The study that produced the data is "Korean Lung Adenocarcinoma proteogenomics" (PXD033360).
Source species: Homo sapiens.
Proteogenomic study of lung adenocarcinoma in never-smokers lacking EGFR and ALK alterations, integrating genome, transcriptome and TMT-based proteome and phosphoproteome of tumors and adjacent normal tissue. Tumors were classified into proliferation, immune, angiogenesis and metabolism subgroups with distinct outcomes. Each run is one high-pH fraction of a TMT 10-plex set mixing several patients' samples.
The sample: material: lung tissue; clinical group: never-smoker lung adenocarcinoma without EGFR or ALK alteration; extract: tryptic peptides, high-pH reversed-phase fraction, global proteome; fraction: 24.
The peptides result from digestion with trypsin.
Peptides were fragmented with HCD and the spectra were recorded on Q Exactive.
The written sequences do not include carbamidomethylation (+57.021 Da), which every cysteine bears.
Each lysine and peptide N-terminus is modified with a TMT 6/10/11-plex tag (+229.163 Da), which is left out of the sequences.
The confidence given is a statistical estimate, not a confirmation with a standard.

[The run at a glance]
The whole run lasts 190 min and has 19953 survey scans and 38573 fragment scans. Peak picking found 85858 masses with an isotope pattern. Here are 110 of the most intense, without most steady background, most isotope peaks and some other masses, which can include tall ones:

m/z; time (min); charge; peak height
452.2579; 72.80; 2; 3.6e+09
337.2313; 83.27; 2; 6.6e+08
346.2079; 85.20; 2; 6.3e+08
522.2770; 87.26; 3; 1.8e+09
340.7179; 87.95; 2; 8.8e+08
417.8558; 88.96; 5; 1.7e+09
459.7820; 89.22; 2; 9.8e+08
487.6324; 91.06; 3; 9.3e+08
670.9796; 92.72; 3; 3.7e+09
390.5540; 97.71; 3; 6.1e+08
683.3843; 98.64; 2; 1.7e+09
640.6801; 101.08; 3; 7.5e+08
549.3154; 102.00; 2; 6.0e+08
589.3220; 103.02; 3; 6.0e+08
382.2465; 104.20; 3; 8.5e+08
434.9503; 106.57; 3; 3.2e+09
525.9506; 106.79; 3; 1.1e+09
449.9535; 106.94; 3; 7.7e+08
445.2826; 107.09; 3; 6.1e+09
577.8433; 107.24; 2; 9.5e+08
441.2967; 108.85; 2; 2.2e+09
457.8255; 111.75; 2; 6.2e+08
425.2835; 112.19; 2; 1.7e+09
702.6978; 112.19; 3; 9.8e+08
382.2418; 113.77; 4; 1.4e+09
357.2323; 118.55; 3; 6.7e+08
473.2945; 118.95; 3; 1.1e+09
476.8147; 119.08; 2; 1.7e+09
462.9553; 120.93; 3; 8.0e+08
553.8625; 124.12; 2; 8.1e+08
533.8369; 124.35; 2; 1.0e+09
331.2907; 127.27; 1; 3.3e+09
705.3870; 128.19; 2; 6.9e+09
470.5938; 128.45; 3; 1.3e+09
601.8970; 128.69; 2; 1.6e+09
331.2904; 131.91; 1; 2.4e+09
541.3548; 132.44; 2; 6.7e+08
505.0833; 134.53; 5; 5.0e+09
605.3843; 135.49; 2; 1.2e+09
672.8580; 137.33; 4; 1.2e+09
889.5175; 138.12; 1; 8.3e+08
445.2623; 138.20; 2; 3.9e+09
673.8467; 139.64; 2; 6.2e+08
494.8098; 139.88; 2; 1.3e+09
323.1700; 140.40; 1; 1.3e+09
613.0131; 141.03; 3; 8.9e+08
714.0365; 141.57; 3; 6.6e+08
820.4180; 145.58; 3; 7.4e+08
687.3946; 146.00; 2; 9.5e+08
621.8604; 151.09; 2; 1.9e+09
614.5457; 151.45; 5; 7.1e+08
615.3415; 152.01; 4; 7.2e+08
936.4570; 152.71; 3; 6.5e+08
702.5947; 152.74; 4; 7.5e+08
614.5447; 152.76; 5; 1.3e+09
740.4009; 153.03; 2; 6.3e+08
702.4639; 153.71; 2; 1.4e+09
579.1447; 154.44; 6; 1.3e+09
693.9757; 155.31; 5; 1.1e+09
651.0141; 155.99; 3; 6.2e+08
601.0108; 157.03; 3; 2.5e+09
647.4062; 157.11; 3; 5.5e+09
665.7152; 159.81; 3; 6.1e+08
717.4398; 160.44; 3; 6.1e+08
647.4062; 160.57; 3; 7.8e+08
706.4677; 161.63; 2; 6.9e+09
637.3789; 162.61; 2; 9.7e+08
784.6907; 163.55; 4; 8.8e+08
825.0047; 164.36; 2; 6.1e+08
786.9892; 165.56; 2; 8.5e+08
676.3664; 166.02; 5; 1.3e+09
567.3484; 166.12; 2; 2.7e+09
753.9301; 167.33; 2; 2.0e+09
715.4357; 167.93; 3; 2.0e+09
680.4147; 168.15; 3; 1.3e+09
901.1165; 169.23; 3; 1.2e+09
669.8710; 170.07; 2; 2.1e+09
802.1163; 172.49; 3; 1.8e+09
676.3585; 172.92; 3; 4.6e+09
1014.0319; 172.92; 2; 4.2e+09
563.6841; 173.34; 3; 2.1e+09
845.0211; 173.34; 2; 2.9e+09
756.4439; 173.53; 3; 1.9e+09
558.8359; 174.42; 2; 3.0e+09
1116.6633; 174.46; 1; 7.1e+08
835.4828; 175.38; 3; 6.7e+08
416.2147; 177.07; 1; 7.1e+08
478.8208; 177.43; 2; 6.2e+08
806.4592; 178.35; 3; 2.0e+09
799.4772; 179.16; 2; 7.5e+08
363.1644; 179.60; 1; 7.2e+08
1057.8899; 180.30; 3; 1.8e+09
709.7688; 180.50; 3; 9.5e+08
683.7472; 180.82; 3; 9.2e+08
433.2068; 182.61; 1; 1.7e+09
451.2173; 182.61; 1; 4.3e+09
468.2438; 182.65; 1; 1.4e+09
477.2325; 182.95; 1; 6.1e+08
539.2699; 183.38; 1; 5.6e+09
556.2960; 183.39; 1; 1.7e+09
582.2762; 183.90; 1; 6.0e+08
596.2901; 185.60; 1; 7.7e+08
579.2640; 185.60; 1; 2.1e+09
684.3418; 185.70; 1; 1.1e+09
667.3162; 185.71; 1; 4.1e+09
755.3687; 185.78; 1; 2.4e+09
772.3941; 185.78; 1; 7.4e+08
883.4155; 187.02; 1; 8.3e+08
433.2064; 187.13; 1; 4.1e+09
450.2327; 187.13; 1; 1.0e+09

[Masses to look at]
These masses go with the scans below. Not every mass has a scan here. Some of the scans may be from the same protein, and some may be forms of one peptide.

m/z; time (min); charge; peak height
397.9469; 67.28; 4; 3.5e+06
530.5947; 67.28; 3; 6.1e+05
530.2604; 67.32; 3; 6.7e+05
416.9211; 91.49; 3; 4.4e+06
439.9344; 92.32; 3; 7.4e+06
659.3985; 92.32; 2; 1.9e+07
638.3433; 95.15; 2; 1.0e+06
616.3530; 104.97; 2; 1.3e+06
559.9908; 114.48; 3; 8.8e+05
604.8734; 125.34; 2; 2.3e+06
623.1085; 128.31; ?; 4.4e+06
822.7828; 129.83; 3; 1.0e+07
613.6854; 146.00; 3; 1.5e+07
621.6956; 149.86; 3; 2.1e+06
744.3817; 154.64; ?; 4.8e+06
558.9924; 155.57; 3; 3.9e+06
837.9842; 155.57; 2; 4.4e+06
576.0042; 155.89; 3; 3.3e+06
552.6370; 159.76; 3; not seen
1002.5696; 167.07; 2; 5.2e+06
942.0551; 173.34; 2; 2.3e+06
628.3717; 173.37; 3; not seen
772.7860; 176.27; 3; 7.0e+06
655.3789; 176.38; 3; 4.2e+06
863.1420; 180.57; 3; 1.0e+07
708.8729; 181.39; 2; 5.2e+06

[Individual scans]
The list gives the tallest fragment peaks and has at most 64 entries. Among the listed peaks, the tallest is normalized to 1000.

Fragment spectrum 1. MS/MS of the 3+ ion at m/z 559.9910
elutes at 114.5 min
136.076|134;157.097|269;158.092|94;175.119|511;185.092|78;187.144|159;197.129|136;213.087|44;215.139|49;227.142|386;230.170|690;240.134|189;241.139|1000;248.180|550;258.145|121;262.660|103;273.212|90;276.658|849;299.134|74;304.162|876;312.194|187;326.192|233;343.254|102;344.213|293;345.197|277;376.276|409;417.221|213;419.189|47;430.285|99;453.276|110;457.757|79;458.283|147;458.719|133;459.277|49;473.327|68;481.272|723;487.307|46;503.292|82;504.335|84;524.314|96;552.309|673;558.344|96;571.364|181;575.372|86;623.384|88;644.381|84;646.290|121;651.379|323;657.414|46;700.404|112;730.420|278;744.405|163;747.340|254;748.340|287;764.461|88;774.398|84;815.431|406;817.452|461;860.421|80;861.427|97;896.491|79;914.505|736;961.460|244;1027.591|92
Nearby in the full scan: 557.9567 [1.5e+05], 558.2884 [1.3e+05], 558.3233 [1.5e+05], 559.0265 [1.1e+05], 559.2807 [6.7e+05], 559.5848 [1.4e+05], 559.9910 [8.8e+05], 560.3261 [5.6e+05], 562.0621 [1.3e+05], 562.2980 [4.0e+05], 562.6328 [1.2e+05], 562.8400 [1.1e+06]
Best match: NHAVLPSGGLQISR
ID confidence: 0.99
Protein: Hemicentin-1 (HMCN1, Q96RW7)
Fragment matches: {"157.097": "int. PS-CO", "158.092": "y1-NH3", "175.119": "y1", "185.092": "int. PS", "230.170": "whole tag", "241.139": "b2^2", "276.658": "b3^2", "299.134": "int. PSGG", "326.192": "b4^2", "344.213": "b1", "453.276": "a2", "457.757": "y9^2", "481.272": "b2", "503.292": "y4", "524.314": "a3", "552.309": "b3", "623.384": "a4", "651.379": "b4", "700.404": "b12-NH3^2", "730.420": "y7", "764.461": "b5", "817.452": "y8", "896.491": "y9-H2O", "914.505": "y9", "1027.591": "y10"}

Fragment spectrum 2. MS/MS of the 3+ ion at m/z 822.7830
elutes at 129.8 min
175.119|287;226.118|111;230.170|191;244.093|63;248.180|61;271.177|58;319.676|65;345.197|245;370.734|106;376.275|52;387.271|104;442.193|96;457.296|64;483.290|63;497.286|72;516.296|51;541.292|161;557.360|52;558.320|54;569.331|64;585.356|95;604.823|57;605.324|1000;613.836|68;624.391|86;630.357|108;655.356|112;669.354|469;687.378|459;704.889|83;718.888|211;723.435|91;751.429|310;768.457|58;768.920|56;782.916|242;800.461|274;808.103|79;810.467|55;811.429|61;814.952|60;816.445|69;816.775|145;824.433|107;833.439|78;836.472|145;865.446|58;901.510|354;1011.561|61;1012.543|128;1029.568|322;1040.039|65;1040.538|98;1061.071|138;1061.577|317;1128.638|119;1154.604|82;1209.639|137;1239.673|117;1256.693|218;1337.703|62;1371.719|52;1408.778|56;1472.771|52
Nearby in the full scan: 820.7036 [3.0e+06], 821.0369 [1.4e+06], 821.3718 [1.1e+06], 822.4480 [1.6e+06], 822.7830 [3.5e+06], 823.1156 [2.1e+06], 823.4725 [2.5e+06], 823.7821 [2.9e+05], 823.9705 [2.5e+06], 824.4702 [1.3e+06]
Best match: DGRPLPQTDQVQTLGGGEVLR with an M+1 precursor
ID confidence: 0.99
Protein: Hemicentin-1 (HMCN1, Q96RW7)
Fragment matches: {"175.119": "y1", "226.118": "int. PQ", "230.170": "whole tag", "244.093": "int. DQ", "271.177": "y2-NH3", "319.676": "b4-NH3^2", "345.197": "b1", "387.271": "y3", "442.193": "int. PQTD", "497.286": "b7^2", "541.292": "b3-NH3", "558.320": "b3", "605.324": "b9^2", "630.357": "y6", "669.354": "b10^2", "687.378": "y7", "718.888": "b11^2", "751.429": "b5-NH3", "768.457": "b5", "782.916": "b12^2", "800.461": "y8", "816.445": "p-H2O^3", "816.775": "p-NH3^3", "824.433": "b13-H2O^2", "833.439": "b13^2", "901.510": "y9", "1011.561": "y10-H2O", "1012.543": "y10-NH3", "1029.568": "y10", "1040.039": "b18^2", "1040.538": "b18^2 iso1", "1061.071": "y20^2", "1061.577": "y20^2 iso1", "1128.638": "y11", "1209.639": "b9", "1239.673": "y12-NH3", "1256.693": "y12", "1337.703": "b10", "1371.719": "y13", "1472.771": "y14"}

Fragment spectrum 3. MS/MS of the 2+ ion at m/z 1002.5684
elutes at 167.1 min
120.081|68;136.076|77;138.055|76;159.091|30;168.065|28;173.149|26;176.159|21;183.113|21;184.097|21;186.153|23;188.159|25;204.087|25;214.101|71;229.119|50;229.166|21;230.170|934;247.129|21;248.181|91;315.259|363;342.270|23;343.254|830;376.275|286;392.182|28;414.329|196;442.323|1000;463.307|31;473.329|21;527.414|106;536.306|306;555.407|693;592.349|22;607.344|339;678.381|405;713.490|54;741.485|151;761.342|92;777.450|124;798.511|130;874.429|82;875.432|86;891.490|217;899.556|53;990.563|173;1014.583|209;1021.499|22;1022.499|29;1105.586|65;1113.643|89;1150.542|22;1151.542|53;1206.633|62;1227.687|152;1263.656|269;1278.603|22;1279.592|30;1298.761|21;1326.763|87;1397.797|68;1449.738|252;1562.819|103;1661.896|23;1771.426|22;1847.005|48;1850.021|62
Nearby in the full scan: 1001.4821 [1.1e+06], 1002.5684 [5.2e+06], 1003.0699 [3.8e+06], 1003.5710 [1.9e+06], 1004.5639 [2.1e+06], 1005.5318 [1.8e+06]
Best match: LVIWGTDVNVAACK
ID confidence: 0.99
Protein: DNA replication licensing factor MCM4 (MCM4, P33991)
Fragment matches: {"159.091": "Imm-W", "230.170": "whole tag", "315.259": "a1", "343.254": "b1", "376.275": "y1", "414.329": "a2", "442.323": "b2", "527.414": "a3", "536.306": "y2", "555.407": "b3", "607.344": "y3", "678.381": "y4", "713.490": "a4", "741.485": "b4", "777.450": "y5", "798.511": "b5", "891.490": "y6", "899.556": "b6", "990.563": "y7", "1014.583": "b7", "1105.586": "y8", "1113.643": "b8", "1206.633": "y9", "1227.687": "b9", "1263.656": "y10", "1298.761": "a10", "1326.763": "b10", "1397.797": "b11", "1449.738": "y11", "1562.819": "y12", "1661.896": "y13"}

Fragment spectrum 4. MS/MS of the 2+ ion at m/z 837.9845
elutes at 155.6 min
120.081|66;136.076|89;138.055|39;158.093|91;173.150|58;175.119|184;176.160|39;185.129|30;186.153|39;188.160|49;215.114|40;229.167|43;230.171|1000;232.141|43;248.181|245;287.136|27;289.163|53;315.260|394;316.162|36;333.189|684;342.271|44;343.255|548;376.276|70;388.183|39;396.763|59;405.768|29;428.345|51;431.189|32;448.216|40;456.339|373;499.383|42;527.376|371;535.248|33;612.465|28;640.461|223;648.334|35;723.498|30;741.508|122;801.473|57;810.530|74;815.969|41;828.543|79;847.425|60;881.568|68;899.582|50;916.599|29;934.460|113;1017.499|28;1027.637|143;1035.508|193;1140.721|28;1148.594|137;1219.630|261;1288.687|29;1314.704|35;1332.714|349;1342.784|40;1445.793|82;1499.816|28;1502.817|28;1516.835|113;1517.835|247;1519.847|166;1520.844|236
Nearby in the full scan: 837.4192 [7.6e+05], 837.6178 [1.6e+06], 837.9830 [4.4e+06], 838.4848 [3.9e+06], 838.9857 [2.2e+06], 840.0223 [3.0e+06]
Best match: ILALTSAQISDTGR
ID confidence: 0.99
Protein: Hemicentin-1 (HMCN1, Q96RW7)
Fragment matches: {"158.093": "y1-NH3", "175.119": "y1", "185.129": "int. LA", "215.114": "y2-NH3", "230.171": "whole tag", "232.141": "y2", "287.136": "int. SAQ", "315.260": "a1", "316.162": "y3-NH3", "333.189": "y3", "343.255": "b1", "388.183": "int. TSAQ", "428.345": "a2", "431.189": "y4-NH3", "448.216": "y4", "456.339": "b2", "499.383": "a3", "527.376": "b3", "535.248": "y5", "612.465": "a4", "640.461": "b4", "648.334": "y6", "723.498": "b5-H2O", "741.508": "b5", "810.530": "b6-H2O", "828.543": "b6", "847.425": "y8", "881.568": "b7-H2O", "899.582": "b7", "934.460": "y9", "1017.499": "y10-H2O", "1027.637": "b8", "1035.508": "y10", "1140.721": "b9", "1148.594": "y11", "1219.630": "y12", "1314.704": "y13-H2O", "1332.714": "y13", "1342.784": "b11"}

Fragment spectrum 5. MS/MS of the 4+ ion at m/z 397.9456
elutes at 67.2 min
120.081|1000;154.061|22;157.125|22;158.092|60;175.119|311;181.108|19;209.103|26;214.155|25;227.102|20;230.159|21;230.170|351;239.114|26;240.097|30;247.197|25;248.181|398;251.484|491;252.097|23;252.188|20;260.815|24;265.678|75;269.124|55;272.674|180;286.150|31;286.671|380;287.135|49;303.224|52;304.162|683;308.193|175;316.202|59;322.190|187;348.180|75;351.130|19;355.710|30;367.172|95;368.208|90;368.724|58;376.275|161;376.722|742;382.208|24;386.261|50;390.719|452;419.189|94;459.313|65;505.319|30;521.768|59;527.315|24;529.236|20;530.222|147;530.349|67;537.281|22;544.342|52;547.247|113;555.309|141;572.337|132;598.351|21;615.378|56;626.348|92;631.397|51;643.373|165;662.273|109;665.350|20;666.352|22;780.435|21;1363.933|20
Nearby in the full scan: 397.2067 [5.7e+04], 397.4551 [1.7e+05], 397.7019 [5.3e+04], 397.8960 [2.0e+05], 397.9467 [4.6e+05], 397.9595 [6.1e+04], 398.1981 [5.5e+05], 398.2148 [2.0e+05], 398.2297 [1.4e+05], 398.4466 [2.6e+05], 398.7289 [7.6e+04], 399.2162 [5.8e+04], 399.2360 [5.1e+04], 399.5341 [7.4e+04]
Best match: RGEAHFDQDER
ID confidence: 0.99
Protein: Matrix metalloproteinase-28 (MMP28, Q9H239)
Fragment matches: {"120.081": "Imm-F", "158.092": "y1-NH3", "175.119": "y1", "181.108": "int. AH-CO", "209.103": "int. AH", "230.170": "whole tag", "260.815": "b5^3", "286.150": "y2-H2O", "286.671": "b3^2", "287.135": "y2-NH3", "304.162": "y2", "322.190": "b4^2", "348.180": "b7^3", "382.208": "b5-NH3^2", "390.719": "b5^2", "419.189": "y3", "521.768": "b7^2", "529.236": "y4-H2O", "530.222": "y4-NH3", "544.342": "a3", "547.247": "y4", "555.309": "b3-NH3", "572.337": "b3", "615.378": "a4", "626.348": "b4-NH3", "643.373": "b4", "662.273": "y5", "780.435": "b5"}

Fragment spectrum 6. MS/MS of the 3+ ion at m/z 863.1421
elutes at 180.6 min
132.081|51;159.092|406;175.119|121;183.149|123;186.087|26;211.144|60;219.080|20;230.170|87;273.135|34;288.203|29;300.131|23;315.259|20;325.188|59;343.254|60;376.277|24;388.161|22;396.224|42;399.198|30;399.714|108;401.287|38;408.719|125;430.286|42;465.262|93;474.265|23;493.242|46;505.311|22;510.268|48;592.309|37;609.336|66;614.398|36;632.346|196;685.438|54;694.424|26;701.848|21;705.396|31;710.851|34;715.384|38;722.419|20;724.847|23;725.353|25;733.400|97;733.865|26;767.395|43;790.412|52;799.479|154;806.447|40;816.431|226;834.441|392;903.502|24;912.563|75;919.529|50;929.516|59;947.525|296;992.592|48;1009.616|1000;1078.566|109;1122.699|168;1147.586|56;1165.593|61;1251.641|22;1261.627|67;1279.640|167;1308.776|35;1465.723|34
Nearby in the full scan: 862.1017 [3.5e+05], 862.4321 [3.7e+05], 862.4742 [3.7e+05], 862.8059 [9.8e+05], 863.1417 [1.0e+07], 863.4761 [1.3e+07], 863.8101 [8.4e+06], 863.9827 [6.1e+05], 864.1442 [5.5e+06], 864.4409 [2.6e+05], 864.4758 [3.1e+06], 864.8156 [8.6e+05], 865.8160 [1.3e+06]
Best match: LSSDTTLMSNWLPLNANVLLR
ID confidence: 0.99
Protein: Antigen peptide transporter 2 (TAP2, Q03519)
Fragment matches: {"159.092": "Imm-W", "175.119": "y1", "183.149": "int. LP-CO", "186.087": "int. NA", "211.144": "int. LP", "219.080": "int. MS", "230.170": "whole tag", "288.203": "y2", "300.131": "int. NAN", "315.259": "a1", "325.188": "int. PLN", "343.254": "b1", "388.161": "int. SNW", "396.224": "int. PLNA", "399.198": "int. NANV", "401.287": "y3", "430.286": "b2", "505.311": "y9^2", "510.268": "int. PLNAN", "609.336": "int. PLNANV", "614.398": "y5", "632.346": "b4", "685.438": "y6", "705.396": "a5", "715.384": "b5-H2O", "733.400": "b5", "799.479": "y7", "806.447": "a6", "816.431": "b6-H2O", "834.441": "b6", "912.563": "y8", "919.529": "a7", "929.516": "b7-H2O", "947.525": "b7", "992.592": "y9-NH3", "1009.616": "y9", "1078.566": "b8", "1122.699": "y10", "1147.586": "b9-H2O", "1165.593": "b9", "1251.641": "a10", "1261.627": "b10-H2O", "1279.640": "b10", "1308.776": "y11", "1465.723": "b11"}

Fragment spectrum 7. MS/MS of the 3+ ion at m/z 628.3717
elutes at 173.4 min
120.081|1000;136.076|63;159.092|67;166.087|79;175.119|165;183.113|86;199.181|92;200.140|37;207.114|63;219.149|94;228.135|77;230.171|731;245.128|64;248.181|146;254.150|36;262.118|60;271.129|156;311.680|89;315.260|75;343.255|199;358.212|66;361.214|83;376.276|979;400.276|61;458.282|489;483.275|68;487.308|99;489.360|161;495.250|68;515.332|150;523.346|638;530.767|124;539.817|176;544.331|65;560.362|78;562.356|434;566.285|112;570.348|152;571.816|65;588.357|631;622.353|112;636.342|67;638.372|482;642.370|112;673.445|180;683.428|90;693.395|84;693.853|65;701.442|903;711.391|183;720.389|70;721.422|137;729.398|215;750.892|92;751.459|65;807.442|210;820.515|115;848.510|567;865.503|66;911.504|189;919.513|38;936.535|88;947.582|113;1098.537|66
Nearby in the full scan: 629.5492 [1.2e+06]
Best match: LGSTIFVANLDFK
ID confidence: 0.99
Protein: Myelin expression factor 2 (MYEF2, Q9P2K5)
Fragment matches: {"120.081": "Imm-F", "200.140": "int. NL-CO", "228.135": "int. NL", "230.171": "whole tag", "315.260": "a1", "343.255": "b1", "376.276": "y1", "400.276": "b2", "487.308": "b3", "523.346": "y2", "560.362": "a4", "570.348": "b4-H2O", "588.357": "b4", "638.372": "y3", "673.445": "a5", "683.428": "b5-H2O", "701.442": "b5", "751.459": "y4", "820.515": "a6", "848.510": "b6", "865.503": "y5", "919.513": "y6-NH3", "936.535": "y6", "947.582": "b7"}

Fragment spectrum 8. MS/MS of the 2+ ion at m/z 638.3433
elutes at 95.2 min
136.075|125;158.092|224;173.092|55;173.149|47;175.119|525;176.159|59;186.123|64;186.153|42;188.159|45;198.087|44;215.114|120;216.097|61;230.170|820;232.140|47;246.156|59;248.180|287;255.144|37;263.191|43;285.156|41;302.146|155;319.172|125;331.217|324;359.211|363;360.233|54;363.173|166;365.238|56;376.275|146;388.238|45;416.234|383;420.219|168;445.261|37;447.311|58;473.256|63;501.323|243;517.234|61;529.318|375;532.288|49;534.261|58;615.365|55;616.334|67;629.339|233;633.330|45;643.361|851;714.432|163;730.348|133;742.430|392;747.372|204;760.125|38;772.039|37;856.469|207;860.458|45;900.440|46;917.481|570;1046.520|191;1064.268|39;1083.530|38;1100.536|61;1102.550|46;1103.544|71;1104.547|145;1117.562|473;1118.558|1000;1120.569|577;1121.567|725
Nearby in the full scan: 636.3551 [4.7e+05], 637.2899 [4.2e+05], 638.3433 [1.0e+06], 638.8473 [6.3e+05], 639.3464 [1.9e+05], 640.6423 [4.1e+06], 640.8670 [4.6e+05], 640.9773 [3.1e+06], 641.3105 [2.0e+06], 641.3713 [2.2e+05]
Best match: EGINVNTSGR
ID confidence: 0.99
Protein: Hemicentin-1 (HMCN1, Q96RW7)
Fragment matches: {"158.092": "y1-NH3", "175.119": "y1", "198.087": "int. NT-H2O", "215.114": "y2-NH3", "216.097": "int. NT", "230.170": "whole tag", "232.140": "y2", "285.156": "int. GIN", "302.146": "y3-NH3", "319.172": "y3", "331.217": "a1", "359.211": "b1", "388.238": "a2", "416.234": "b2", "420.219": "y4", "501.323": "a3", "517.234": "y5-NH3", "529.318": "b3", "534.261": "y5", "615.365": "a4", "629.339": "p-H2O^2", "633.330": "y6", "643.361": "b4", "714.432": "a5", "730.348": "y7-NH3", "742.430": "b5", "747.372": "y7", "856.469": "b6", "860.458": "y8", "917.481": "y9"}

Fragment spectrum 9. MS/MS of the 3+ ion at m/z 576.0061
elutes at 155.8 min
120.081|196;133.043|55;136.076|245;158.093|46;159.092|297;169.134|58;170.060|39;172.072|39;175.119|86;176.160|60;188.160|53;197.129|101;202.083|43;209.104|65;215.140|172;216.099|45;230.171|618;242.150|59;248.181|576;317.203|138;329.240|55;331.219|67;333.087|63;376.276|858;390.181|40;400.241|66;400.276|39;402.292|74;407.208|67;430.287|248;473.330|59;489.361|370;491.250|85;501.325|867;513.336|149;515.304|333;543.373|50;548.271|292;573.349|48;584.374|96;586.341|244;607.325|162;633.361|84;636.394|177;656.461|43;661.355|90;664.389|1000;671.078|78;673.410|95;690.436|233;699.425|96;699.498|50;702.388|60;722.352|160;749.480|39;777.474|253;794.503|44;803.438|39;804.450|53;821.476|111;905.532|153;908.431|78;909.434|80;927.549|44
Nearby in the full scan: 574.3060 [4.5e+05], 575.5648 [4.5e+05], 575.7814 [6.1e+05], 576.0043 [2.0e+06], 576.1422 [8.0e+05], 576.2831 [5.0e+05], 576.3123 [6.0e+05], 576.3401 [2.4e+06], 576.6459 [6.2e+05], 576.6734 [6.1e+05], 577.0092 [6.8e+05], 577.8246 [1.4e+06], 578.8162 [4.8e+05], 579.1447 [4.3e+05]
Best match: SIAYLQMNSLK
ID confidence: 0.99
Protein: Immunoglobulin heavy variable 3-49 (IGHV3-49, A0A0A0MS15)
Fragment matches: {"136.076": "Imm-Y", "202.083": "int. NS", "230.171": "whole tag", "242.150": "int. LQ", "317.203": "b1", "376.276": "y1", "402.292": "a2", "430.287": "b2", "473.330": "a3", "489.361": "y2", "501.325": "b3", "636.394": "a4", "664.389": "b4", "673.410": "y4-NH3", "690.436": "y4", "749.480": "a5", "777.474": "b5", "804.450": "y5-NH3", "821.476": "y5", "905.532": "b6"}

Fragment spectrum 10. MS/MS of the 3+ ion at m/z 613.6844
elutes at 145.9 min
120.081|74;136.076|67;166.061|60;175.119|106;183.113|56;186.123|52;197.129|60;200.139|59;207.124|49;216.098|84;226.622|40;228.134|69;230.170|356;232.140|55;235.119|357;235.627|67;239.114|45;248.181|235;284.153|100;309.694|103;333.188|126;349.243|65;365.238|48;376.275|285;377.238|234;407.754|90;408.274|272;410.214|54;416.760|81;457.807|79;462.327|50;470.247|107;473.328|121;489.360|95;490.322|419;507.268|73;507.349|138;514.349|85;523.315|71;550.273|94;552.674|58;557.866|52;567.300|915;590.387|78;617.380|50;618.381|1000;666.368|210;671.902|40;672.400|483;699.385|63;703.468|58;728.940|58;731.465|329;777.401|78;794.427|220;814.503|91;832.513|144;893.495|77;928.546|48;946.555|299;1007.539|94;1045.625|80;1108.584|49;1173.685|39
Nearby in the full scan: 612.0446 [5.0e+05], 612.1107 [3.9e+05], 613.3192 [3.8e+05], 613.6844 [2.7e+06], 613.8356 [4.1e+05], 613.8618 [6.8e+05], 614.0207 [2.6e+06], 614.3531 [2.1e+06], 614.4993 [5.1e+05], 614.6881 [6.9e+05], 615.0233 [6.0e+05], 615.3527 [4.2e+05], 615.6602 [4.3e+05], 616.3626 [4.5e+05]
Best match: FLQITNVQVPHTGR
ID confidence: 0.99
Protein: Hemicentin-1 (HMCN1, Q96RW7)
Fragment matches: {"120.081": "Imm-F", "175.119": "y1", "197.129": "int. VP", "200.139": "int. VQ-CO", "207.124": "int. PH-CO", "216.098": "int. TN", "226.622": "y4-H2O^2", "228.134": "int. VQ", "230.170": "whole tag", "232.140": "y2", "235.119": "int. PH", "235.627": "y4^2", "239.114": "int. HT", "284.153": "y5^2", "333.188": "y3", "349.243": "a1", "377.238": "b1", "462.327": "a2", "470.247": "y4", "490.322": "b2", "550.273": "y5-NH3", "567.300": "y5", "590.387": "a3", "618.381": "b3", "666.368": "y6", "703.468": "a4", "731.465": "b4", "777.401": "y7-NH3", "794.427": "y7", "814.503": "b5-H2O", "832.513": "b5", "893.495": "y8", "928.546": "b6-H2O", "946.555": "b6", "1007.539": "y9", "1045.625": "b7", "1108.584": "y10", "1173.685": "b8"}

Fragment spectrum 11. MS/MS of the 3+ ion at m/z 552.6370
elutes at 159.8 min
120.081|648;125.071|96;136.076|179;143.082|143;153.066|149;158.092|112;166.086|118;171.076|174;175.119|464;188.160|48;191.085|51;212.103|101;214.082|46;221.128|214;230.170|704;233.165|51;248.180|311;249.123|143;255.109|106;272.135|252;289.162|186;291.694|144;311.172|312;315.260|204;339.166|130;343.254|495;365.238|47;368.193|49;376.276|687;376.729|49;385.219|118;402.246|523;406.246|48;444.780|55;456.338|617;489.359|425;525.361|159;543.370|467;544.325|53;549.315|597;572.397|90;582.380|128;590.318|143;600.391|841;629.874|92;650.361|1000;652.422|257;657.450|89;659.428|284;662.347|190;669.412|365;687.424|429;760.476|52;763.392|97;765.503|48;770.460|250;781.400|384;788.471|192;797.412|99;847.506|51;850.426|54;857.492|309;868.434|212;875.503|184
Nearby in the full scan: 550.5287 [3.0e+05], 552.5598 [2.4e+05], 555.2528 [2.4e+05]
Best match: LLSGSTSMTFLNR
ID confidence: 0.99
Protein: Hemicentin-1 (HMCN1, Q96RW7)
Fragment matches: {"120.081": "Imm-F", "158.092": "y1-NH3", "175.119": "y1", "221.128": "int. TF-CO", "230.170": "whole tag", "249.123": "int. TF", "272.135": "y2-NH3", "289.162": "y2", "315.260": "a1", "343.254": "b1", "385.219": "y3-NH3", "402.246": "y3", "456.338": "b2", "525.361": "b3-H2O", "543.370": "b3", "549.315": "y4", "572.397": "a4", "582.380": "b4-H2O", "600.391": "b4", "650.361": "y5", "659.428": "a5", "669.412": "b5-H2O", "687.424": "b5", "760.476": "a6", "763.392": "y6-H2O", "770.460": "b6-H2O", "781.400": "y6", "788.471": "b6", "847.506": "a7", "850.426": "y7-H2O", "857.492": "b7-H2O", "868.434": "y7", "875.503": "b7"}

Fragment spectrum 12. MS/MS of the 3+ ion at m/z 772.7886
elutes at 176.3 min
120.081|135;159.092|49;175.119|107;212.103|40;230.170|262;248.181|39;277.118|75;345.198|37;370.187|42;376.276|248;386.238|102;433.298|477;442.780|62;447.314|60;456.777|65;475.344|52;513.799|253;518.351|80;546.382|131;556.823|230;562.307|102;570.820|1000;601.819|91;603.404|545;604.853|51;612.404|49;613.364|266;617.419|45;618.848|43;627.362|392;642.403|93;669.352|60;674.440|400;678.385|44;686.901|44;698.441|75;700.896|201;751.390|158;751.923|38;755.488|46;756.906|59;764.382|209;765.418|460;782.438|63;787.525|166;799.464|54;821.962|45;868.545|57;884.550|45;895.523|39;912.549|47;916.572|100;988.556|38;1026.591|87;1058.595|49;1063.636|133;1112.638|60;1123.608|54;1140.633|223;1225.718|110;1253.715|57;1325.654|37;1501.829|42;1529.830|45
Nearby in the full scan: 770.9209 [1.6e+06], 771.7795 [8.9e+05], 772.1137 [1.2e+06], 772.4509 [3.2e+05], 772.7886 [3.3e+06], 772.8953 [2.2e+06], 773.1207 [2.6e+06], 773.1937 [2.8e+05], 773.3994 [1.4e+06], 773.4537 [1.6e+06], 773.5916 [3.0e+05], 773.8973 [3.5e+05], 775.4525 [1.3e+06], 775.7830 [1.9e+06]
Best match: DRANLINNIFELAGLGK
ID confidence: 0.99
Protein: Leucyl-cystinyl aminopeptidase (LNPEP, Q9UIQ6)
Fragment matches: {"120.081": "Imm-F", "230.170": "whole tag", "277.118": "int. FE", "345.198": "b1", "376.276": "y1", "433.298": "y2", "456.777": "b6^2", "513.799": "b7^2", "546.382": "y3", "562.307": "b8-NH3^2", "570.820": "b8^2", "603.404": "y4", "618.848": "b9-NH3^2", "627.362": "b9^2", "669.352": "b4-NH3", "674.440": "y5", "700.896": "b10^2", "756.906": "b11-NH3^2", "765.418": "b11^2", "782.438": "b5-NH3", "787.525": "y6", "799.464": "b5", "821.962": "b12^2", "884.550": "a6", "895.523": "b6-NH3", "912.549": "b6", "916.572": "y7", "1026.591": "b7", "1063.636": "y8", "1112.638": "a8", "1123.608": "b8-NH3", "1140.633": "b8", "1225.718": "a9", "1253.715": "b9", "1501.829": "a11", "1529.830": "b11"}

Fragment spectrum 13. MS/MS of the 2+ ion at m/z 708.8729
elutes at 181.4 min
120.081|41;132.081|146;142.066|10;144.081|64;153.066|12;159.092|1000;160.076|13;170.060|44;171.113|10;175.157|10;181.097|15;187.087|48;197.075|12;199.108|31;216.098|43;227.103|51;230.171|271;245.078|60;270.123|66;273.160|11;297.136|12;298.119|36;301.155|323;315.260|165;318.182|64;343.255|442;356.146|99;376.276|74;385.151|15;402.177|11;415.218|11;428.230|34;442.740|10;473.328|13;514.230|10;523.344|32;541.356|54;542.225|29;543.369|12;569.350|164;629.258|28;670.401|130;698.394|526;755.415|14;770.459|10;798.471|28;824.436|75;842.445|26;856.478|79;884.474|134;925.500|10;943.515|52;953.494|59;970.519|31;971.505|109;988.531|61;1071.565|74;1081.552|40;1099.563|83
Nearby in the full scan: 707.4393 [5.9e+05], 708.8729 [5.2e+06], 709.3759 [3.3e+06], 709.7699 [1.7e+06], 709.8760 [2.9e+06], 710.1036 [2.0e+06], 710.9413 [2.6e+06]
Best match: LPEEWSQWL
ID confidence: 0.99
Protein: Heat shock protein beta-1 (HSPB1, P04792)
Fragment matches: {"159.092": "Imm-W", "199.108": "int. PE-CO", "216.098": "int. SQ", "227.103": "int. PE", "230.171": "whole tag", "315.260": "a1", "318.182": "y2", "343.255": "b1", "356.146": "int. PEE", "402.177": "int. WSQ", "428.230": "y3-H2O", "541.356": "a3", "542.225": "int. PEEW", "569.350": "b3", "629.258": "int. PEEWS", "670.401": "a4", "698.394": "b4", "856.478": "a5", "884.474": "b5", "943.515": "a6", "953.494": "b6-H2O", "971.505": "b6", "1071.565": "a7", "1081.552": "b7-H2O", "1099.563": "b7"}

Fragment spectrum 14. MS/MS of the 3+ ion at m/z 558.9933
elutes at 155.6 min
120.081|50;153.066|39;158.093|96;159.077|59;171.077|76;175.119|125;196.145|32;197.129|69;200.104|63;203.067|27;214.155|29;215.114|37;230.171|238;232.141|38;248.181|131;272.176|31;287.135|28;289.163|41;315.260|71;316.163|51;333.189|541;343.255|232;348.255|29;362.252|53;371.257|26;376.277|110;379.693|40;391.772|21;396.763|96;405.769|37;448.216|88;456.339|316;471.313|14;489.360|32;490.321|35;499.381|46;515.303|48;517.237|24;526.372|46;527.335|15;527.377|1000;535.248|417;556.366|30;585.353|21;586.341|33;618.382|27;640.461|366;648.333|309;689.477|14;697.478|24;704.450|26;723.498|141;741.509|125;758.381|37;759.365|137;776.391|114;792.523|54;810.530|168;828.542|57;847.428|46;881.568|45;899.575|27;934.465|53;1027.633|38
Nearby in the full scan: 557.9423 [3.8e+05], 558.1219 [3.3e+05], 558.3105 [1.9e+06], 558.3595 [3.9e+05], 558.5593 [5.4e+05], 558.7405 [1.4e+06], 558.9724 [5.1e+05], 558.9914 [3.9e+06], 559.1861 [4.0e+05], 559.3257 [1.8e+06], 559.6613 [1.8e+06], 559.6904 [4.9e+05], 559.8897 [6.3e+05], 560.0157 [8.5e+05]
Same neutral mass as scan 4, in a different charge state and at about the same time. Shared peaks include scan 4's y1, y2, y3, y4, y5, y6, y8 and y9.
Best match: ILALTSAQISDTGR
ID confidence: 0.99
Protein: Hemicentin-1 (HMCN1, Q96RW7)
Fragment matches: {"158.093": "y1-NH3", "159.077": "int. SA", "175.119": "y1", "200.104": "int. AQ", "203.067": "int. SD", "215.114": "y2-NH3", "230.171": "whole tag", "232.141": "y2", "287.135": "int. SAQ", "315.260": "a1", "316.163": "y3-NH3", "333.189": "y3", "343.255": "b1", "379.693": "y7-H2O^2", "448.216": "y4", "456.339": "b2", "499.381": "a3", "517.237": "y5-H2O", "527.377": "b3", "535.248": "y5", "640.461": "b4", "648.333": "y6", "723.498": "b5-H2O", "741.509": "b5", "758.381": "y7-H2O", "759.365": "y7-NH3", "776.391": "y7", "810.530": "b6-H2O", "828.542": "b6", "847.428": "y8", "881.568": "b7-H2O", "899.575": "b7", "934.465": "y9", "1027.633": "b8"}

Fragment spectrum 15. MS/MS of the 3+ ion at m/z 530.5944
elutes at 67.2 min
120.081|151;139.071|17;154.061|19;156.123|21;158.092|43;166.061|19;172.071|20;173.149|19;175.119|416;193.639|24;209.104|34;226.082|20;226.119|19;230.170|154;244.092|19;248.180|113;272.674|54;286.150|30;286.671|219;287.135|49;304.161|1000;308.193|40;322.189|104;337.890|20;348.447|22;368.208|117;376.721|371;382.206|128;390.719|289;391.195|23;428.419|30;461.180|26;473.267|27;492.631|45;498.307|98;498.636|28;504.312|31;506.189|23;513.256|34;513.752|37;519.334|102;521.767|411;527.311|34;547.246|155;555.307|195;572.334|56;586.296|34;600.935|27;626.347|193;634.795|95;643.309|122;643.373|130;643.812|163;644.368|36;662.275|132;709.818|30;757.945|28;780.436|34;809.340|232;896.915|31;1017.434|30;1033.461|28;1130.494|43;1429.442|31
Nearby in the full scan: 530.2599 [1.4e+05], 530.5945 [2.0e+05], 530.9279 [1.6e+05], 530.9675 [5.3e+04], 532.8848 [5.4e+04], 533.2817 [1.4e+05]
Best match: RGEAHFDQDER with an M+1 precursor
ID confidence: 0.99
Protein: Matrix metalloproteinase-28 (MMP28, Q9H239)
Fragment matches: {"120.081": "Imm-F", "158.092": "y1-NH3", "175.119": "y1", "193.639": "b1^2", "209.104": "int. AH", "230.170": "whole tag", "244.092": "int. DQ", "286.150": "y2-H2O", "286.671": "b3^2", "287.135": "y2-NH3", "304.161": "y2", "322.189": "b4^2", "382.206": "b5-NH3^2", "390.719": "b5^2", "506.189": "int. FDQD", "513.256": "b7-NH3^2", "521.767": "b7^2", "547.246": "y4", "555.307": "b3-NH3", "572.334": "b3", "626.347": "b4-NH3", "634.795": "b9-NH3^2", "643.309": "b9^2", "643.373": "b4", "643.812": "b9^2 iso1", "662.275": "y5", "780.436": "b5", "809.340": "y6", "1017.434": "y8"}

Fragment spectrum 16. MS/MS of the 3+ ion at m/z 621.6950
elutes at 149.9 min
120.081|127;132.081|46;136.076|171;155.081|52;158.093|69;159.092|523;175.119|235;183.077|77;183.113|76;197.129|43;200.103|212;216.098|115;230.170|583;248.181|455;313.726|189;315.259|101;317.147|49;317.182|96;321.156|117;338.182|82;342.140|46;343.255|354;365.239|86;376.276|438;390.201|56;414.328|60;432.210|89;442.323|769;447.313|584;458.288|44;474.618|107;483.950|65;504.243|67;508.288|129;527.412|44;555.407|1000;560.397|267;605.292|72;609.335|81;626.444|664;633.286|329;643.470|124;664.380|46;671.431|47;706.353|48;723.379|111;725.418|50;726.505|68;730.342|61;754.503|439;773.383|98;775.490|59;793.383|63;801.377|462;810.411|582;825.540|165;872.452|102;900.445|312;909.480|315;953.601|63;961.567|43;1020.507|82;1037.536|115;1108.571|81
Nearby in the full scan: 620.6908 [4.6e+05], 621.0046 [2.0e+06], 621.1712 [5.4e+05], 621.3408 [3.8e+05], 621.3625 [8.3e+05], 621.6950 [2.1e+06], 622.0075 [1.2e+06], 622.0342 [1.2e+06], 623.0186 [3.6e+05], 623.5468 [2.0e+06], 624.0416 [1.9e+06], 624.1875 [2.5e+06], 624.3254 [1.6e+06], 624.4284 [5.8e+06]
Best match: LVIAQAQVSNTGLYR with an M+1 precursor
ID confidence: 0.99
Protein: Hemicentin-1 (HMCN1, Q96RW7)
Fragment matches: {"136.076": "Imm-Y", "158.093": "y1-NH3", "175.119": "y1", "200.103": "int. AQ", "216.098": "int. NT", "230.170": "whole tag", "315.259": "a1", "321.156": "y2-NH3", "338.182": "y2", "343.255": "b1", "414.328": "a2", "442.323": "b2", "508.288": "y4", "527.412": "a3", "555.407": "b3", "609.335": "y5", "626.444": "b4", "706.353": "y6-NH3", "723.379": "y6", "726.505": "a5", "754.503": "b5", "793.383": "y7-NH3", "810.411": "y7", "825.540": "b6", "909.480": "y8", "953.601": "b7", "1020.507": "y9-NH3", "1037.536": "y9", "1108.571": "y10"}

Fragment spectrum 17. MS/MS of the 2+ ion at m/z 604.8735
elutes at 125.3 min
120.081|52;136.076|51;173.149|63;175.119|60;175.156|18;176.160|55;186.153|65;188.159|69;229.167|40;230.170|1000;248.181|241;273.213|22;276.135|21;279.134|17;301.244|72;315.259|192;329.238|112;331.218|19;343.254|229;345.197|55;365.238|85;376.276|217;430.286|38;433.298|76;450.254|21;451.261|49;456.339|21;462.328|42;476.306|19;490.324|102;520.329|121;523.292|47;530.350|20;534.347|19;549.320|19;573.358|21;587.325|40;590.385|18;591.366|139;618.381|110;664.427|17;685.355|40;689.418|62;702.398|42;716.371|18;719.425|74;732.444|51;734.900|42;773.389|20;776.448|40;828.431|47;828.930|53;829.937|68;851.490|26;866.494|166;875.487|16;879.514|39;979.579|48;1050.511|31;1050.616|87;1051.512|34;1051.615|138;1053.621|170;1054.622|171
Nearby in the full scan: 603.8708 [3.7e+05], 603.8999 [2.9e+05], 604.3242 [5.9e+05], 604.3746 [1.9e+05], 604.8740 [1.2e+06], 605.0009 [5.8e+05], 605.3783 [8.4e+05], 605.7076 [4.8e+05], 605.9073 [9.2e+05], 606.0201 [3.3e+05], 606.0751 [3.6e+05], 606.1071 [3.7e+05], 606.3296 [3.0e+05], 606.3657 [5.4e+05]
Best match: IFQASGK
ID confidence: 0.99
Protein: Integrin alpha-9 (ITGA9, Q13797)
Fragment matches: {"120.081": "Imm-F", "230.170": "whole tag", "315.259": "a1", "343.254": "b1", "376.276": "y1", "433.298": "y2", "462.328": "a2", "490.324": "b2", "520.329": "y3", "573.358": "y4-H2O", "590.385": "a3", "591.366": "y4", "618.381": "b3", "689.418": "b4", "702.398": "y5-NH3", "719.425": "y5", "776.448": "b5", "866.494": "y6"}

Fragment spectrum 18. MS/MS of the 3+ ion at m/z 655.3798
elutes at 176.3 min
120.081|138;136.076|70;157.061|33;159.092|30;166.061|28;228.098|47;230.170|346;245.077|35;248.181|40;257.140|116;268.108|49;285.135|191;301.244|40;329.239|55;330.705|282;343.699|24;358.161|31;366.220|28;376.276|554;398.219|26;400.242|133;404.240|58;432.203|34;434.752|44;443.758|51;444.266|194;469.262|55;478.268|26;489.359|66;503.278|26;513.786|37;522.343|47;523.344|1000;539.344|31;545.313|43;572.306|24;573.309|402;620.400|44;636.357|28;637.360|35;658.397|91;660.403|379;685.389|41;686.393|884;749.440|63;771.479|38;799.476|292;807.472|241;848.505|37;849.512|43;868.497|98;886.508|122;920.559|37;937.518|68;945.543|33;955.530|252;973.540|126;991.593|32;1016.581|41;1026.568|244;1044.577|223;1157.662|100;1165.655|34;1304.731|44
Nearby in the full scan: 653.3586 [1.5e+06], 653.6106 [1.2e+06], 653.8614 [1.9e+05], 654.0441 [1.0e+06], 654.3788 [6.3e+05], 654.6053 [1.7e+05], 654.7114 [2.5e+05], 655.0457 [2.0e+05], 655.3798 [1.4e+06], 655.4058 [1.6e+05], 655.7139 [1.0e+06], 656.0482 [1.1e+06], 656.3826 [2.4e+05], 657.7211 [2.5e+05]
Best match: VDELISSAIFHFK
ID confidence: 0.99
Protein: Interferon-induced protein with tetratricopeptide repeats 5 (IFIT5, Q13325)
Fragment matches: {"120.081": "Imm-F", "230.170": "whole tag", "245.077": "int. DE", "257.140": "int. FH-CO", "285.135": "int. FH", "301.244": "a1", "329.239": "b1", "330.705": "y3^2", "358.161": "int. DEL", "376.276": "y1", "398.219": "int. IFH", "404.240": "y4^2", "432.203": "int. FHF", "444.266": "b2", "523.344": "y2", "545.313": "a3", "573.309": "b3", "658.397": "a4", "660.403": "y3", "686.393": "b4", "771.479": "a5", "799.476": "b5", "807.472": "y4", "868.497": "b6-H2O", "886.508": "b6", "920.559": "y5", "945.543": "a7", "955.530": "b7-H2O", "973.540": "b7", "991.593": "y6", "1016.581": "a8", "1026.568": "b8-H2O", "1044.577": "b8", "1157.662": "b9", "1165.655": "y8", "1304.731": "b10"}

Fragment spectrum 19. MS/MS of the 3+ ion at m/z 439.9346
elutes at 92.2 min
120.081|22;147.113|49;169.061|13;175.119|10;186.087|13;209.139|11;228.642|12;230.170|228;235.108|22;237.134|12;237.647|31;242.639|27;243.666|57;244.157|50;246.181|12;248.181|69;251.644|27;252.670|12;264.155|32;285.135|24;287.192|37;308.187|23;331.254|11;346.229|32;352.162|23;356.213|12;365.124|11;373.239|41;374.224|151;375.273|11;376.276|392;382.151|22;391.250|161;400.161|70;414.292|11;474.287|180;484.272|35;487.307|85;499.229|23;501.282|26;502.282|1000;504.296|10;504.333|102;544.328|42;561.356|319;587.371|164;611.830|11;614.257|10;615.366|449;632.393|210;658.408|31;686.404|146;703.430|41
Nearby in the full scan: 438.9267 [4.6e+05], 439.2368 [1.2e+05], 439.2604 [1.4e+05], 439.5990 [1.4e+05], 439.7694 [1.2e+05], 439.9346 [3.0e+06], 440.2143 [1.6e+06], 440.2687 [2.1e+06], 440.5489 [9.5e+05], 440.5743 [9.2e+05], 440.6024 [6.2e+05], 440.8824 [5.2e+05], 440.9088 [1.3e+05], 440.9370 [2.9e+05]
Best match: GSQLAAGQK
ID confidence: 0.99
Protein: Antigen peptide transporter 2 (TAP2, Q03519)
Fragment matches: {"186.087": "int. GQ", "230.170": "whole tag", "244.157": "y2-NH3^2", "252.670": "y2^2", "287.192": "b1", "308.187": "y4-NH3^2", "346.229": "a2", "356.213": "b2-H2O", "374.224": "b2", "376.276": "y1", "474.287": "a3", "484.272": "b3-H2O", "487.307": "y2-NH3", "502.282": "b3", "504.333": "y2", "544.328": "y3-NH3", "561.356": "y3", "587.371": "a4", "615.366": "b4", "632.393": "y4", "658.408": "a5", "686.404": "b5", "703.430": "y5"}

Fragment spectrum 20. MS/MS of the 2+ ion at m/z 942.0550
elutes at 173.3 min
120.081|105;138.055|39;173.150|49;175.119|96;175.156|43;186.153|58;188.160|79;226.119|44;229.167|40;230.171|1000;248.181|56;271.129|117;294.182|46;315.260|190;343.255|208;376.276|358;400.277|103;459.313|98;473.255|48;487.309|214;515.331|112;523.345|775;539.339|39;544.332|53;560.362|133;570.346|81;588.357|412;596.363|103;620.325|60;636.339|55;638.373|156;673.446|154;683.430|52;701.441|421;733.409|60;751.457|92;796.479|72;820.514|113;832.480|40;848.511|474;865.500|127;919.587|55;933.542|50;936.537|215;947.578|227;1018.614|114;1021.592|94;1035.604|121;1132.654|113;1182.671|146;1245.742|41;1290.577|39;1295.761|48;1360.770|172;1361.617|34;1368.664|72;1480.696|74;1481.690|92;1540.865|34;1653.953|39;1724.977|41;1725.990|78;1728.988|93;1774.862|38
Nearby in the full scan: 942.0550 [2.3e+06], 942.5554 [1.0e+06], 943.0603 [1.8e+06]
The same neutral mass as scan 7, in a different charge state and at about the same time. The peaks in common include that scan's b6, b7, y1, y2, y3, y4, y5 and y6.
Best match: LGSTIFVANLDFK
ID confidence: 0.99
Protein: Myelin expression factor 2 (MYEF2, Q9P2K5)
Fragment matches: {"120.081": "Imm-F", "230.171": "whole tag", "315.260": "a1", "343.255": "b1", "376.276": "y1", "400.277": "b2", "459.313": "a3", "487.309": "b3", "523.345": "y2", "560.362": "a4", "570.346": "b4-H2O", "588.357": "b4", "638.373": "y3", "673.446": "a5", "683.430": "b5-H2O", "701.441": "b5", "751.457": "y4", "820.514": "a6", "848.511": "b6", "865.500": "y5", "919.587": "a7", "933.542": "p-NH3^2", "936.537": "y6", "947.578": "b7", "1018.614": "b8", "1035.604": "y7", "1132.654": "b9", "1182.671": "y8", "1245.742": "b10", "1295.761": "y9", "1360.770": "b11", "1540.865": "y12"}

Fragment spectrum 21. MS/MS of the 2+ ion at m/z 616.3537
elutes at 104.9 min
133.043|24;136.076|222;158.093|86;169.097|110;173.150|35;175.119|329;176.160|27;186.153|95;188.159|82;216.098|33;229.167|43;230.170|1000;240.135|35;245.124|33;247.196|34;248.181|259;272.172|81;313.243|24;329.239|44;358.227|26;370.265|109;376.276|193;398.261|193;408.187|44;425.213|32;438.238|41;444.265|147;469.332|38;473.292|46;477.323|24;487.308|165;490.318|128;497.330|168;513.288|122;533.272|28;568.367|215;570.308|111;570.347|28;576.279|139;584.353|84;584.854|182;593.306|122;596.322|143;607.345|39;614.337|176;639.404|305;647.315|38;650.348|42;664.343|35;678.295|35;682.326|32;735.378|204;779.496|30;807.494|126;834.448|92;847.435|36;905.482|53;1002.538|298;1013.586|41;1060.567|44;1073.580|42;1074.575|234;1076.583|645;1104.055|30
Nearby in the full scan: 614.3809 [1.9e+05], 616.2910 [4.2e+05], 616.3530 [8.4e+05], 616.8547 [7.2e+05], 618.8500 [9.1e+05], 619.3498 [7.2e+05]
Best match: PAVAAPAYSR
ID confidence: 0.99
Protein: Heat shock protein beta-1 (HSPB1, P04792)
Fragment matches: {"136.076": "Imm-Y", "158.093": "y1-NH3", "175.119": "y1", "230.170": "whole tag", "240.135": "int. AAP", "245.124": "y2-NH3", "370.265": "a2", "398.261": "b2", "408.187": "y3-NH3", "425.213": "y3", "469.332": "a3", "497.330": "b3", "568.367": "b4", "576.279": "y5-NH3", "593.306": "y5", "607.345": "p-H2O^2", "639.404": "b5", "647.315": "y6-NH3", "664.343": "y6", "735.378": "y7", "779.496": "a7", "807.494": "b7", "834.448": "y8", "905.482": "y9"}

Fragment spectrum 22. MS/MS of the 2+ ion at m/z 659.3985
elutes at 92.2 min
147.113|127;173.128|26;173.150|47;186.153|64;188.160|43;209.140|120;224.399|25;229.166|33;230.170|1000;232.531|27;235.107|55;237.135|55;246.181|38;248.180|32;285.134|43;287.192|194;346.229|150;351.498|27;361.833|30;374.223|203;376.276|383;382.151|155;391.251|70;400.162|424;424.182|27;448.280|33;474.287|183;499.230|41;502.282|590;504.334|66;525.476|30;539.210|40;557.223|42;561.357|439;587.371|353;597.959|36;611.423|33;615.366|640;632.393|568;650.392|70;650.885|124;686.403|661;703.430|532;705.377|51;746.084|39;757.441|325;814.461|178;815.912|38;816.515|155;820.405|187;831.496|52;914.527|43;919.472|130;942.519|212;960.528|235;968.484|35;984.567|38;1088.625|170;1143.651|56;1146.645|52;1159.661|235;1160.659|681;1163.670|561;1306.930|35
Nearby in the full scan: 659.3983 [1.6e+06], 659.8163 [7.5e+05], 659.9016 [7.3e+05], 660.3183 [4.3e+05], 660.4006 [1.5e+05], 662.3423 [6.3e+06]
The same neutral mass as scan 19, in a different charge state and at about the same time. Shared peaks include scan 19's b3, b4, b5, y1, y2, y3, y4 and y5.
Best match: GSQLAAGQK
ID confidence: 0.99
Protein: Antigen peptide transporter 2 (TAP2, Q03519)
Fragment matches: {"230.170": "whole tag", "287.192": "b1", "346.229": "a2", "374.223": "b2", "376.276": "y1", "474.287": "a3", "502.282": "b3", "504.334": "y2", "561.357": "y3", "587.371": "a4", "615.366": "b4", "632.393": "y4", "650.392": "p-H2O^2", "650.885": "p-NH3^2", "686.403": "b5", "703.430": "y5", "757.441": "b6", "814.461": "b7", "816.515": "y6", "914.527": "a8", "942.519": "b8"}

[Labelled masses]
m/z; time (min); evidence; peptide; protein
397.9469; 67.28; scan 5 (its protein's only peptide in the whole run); RGEAHFDQDER; MMP28 (rests on one peptide)
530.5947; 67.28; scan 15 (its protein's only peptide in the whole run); RGEAHFDQDER with an M+1 precursor; MMP28 (rests on one peptide)
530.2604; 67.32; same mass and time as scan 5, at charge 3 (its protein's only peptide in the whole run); RGEAHFDQDER; MMP28 (rests on one peptide)
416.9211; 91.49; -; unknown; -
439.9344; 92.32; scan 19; GSQLAAGQK; TAP2
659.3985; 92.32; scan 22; GSQLAAGQK; TAP2
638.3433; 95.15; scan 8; EGINVNTSGR; HMCN1
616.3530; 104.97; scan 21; PAVAAPAYSR; HSPB1
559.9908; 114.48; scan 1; NHAVLPSGGLQISR; HMCN1
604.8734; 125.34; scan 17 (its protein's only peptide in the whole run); IFQASGK; ITGA9 (rests on one peptide)
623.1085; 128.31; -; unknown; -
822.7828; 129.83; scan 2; DGRPLPQTDQVQTLGGGEVLR with an M+1 precursor; HMCN1
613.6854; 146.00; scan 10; FLQITNVQVPHTGR; HMCN1
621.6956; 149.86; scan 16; LVIAQAQVSNTGLYR with an M+1 precursor; HMCN1
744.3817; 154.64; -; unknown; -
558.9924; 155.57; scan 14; ILALTSAQISDTGR; HMCN1
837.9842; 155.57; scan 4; ILALTSAQISDTGR; HMCN1
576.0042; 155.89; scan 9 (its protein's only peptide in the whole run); SIAYLQMNSLK; IGHV3-49 (rests on one peptide)
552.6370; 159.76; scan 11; LLSGSTSMTFLNR; HMCN1
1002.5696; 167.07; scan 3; LVIWGTDVNVAACK; MCM4
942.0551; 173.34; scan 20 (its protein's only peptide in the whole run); LGSTIFVANLDFK; MYEF2 (rests on one peptide)
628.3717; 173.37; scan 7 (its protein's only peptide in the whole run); LGSTIFVANLDFK; MYEF2 (rests on one peptide)
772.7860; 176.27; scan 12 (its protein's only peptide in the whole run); DRANLINNIFELAGLGK; LNPEP (rests on one peptide)
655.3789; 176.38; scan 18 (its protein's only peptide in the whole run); VDELISSAIFHFK; IFIT5 (rests on one peptide)
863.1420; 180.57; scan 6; LSSDTTLMSNWLPLNANVLLR; TAP2
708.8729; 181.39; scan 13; LPEEWSQWL; HSPB1

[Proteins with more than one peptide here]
- Scans 1, 2, 4, 8, 10, 11, 14 and 16: 7 peptides of Hemicentin-1 (HMCN1, Q96RW7). These scans cover residues 1790-1804, 1960-1972, 2067-2080, 2534-2547, 3565-3585 and 4024-4047 of its 5635 residues.
- Scans 6, 19 and 22: 2 peptides of Antigen peptide transporter 2 (TAP2, Q03519). These scans cover residues 253-273 and 604-612 of its 686 residues.
- Scans 13 and 21: 2 peptides of Heat shock protein beta-1 (HSPB1, P04792). These scans cover residues 38-46 and 66-75 of its 205 residues.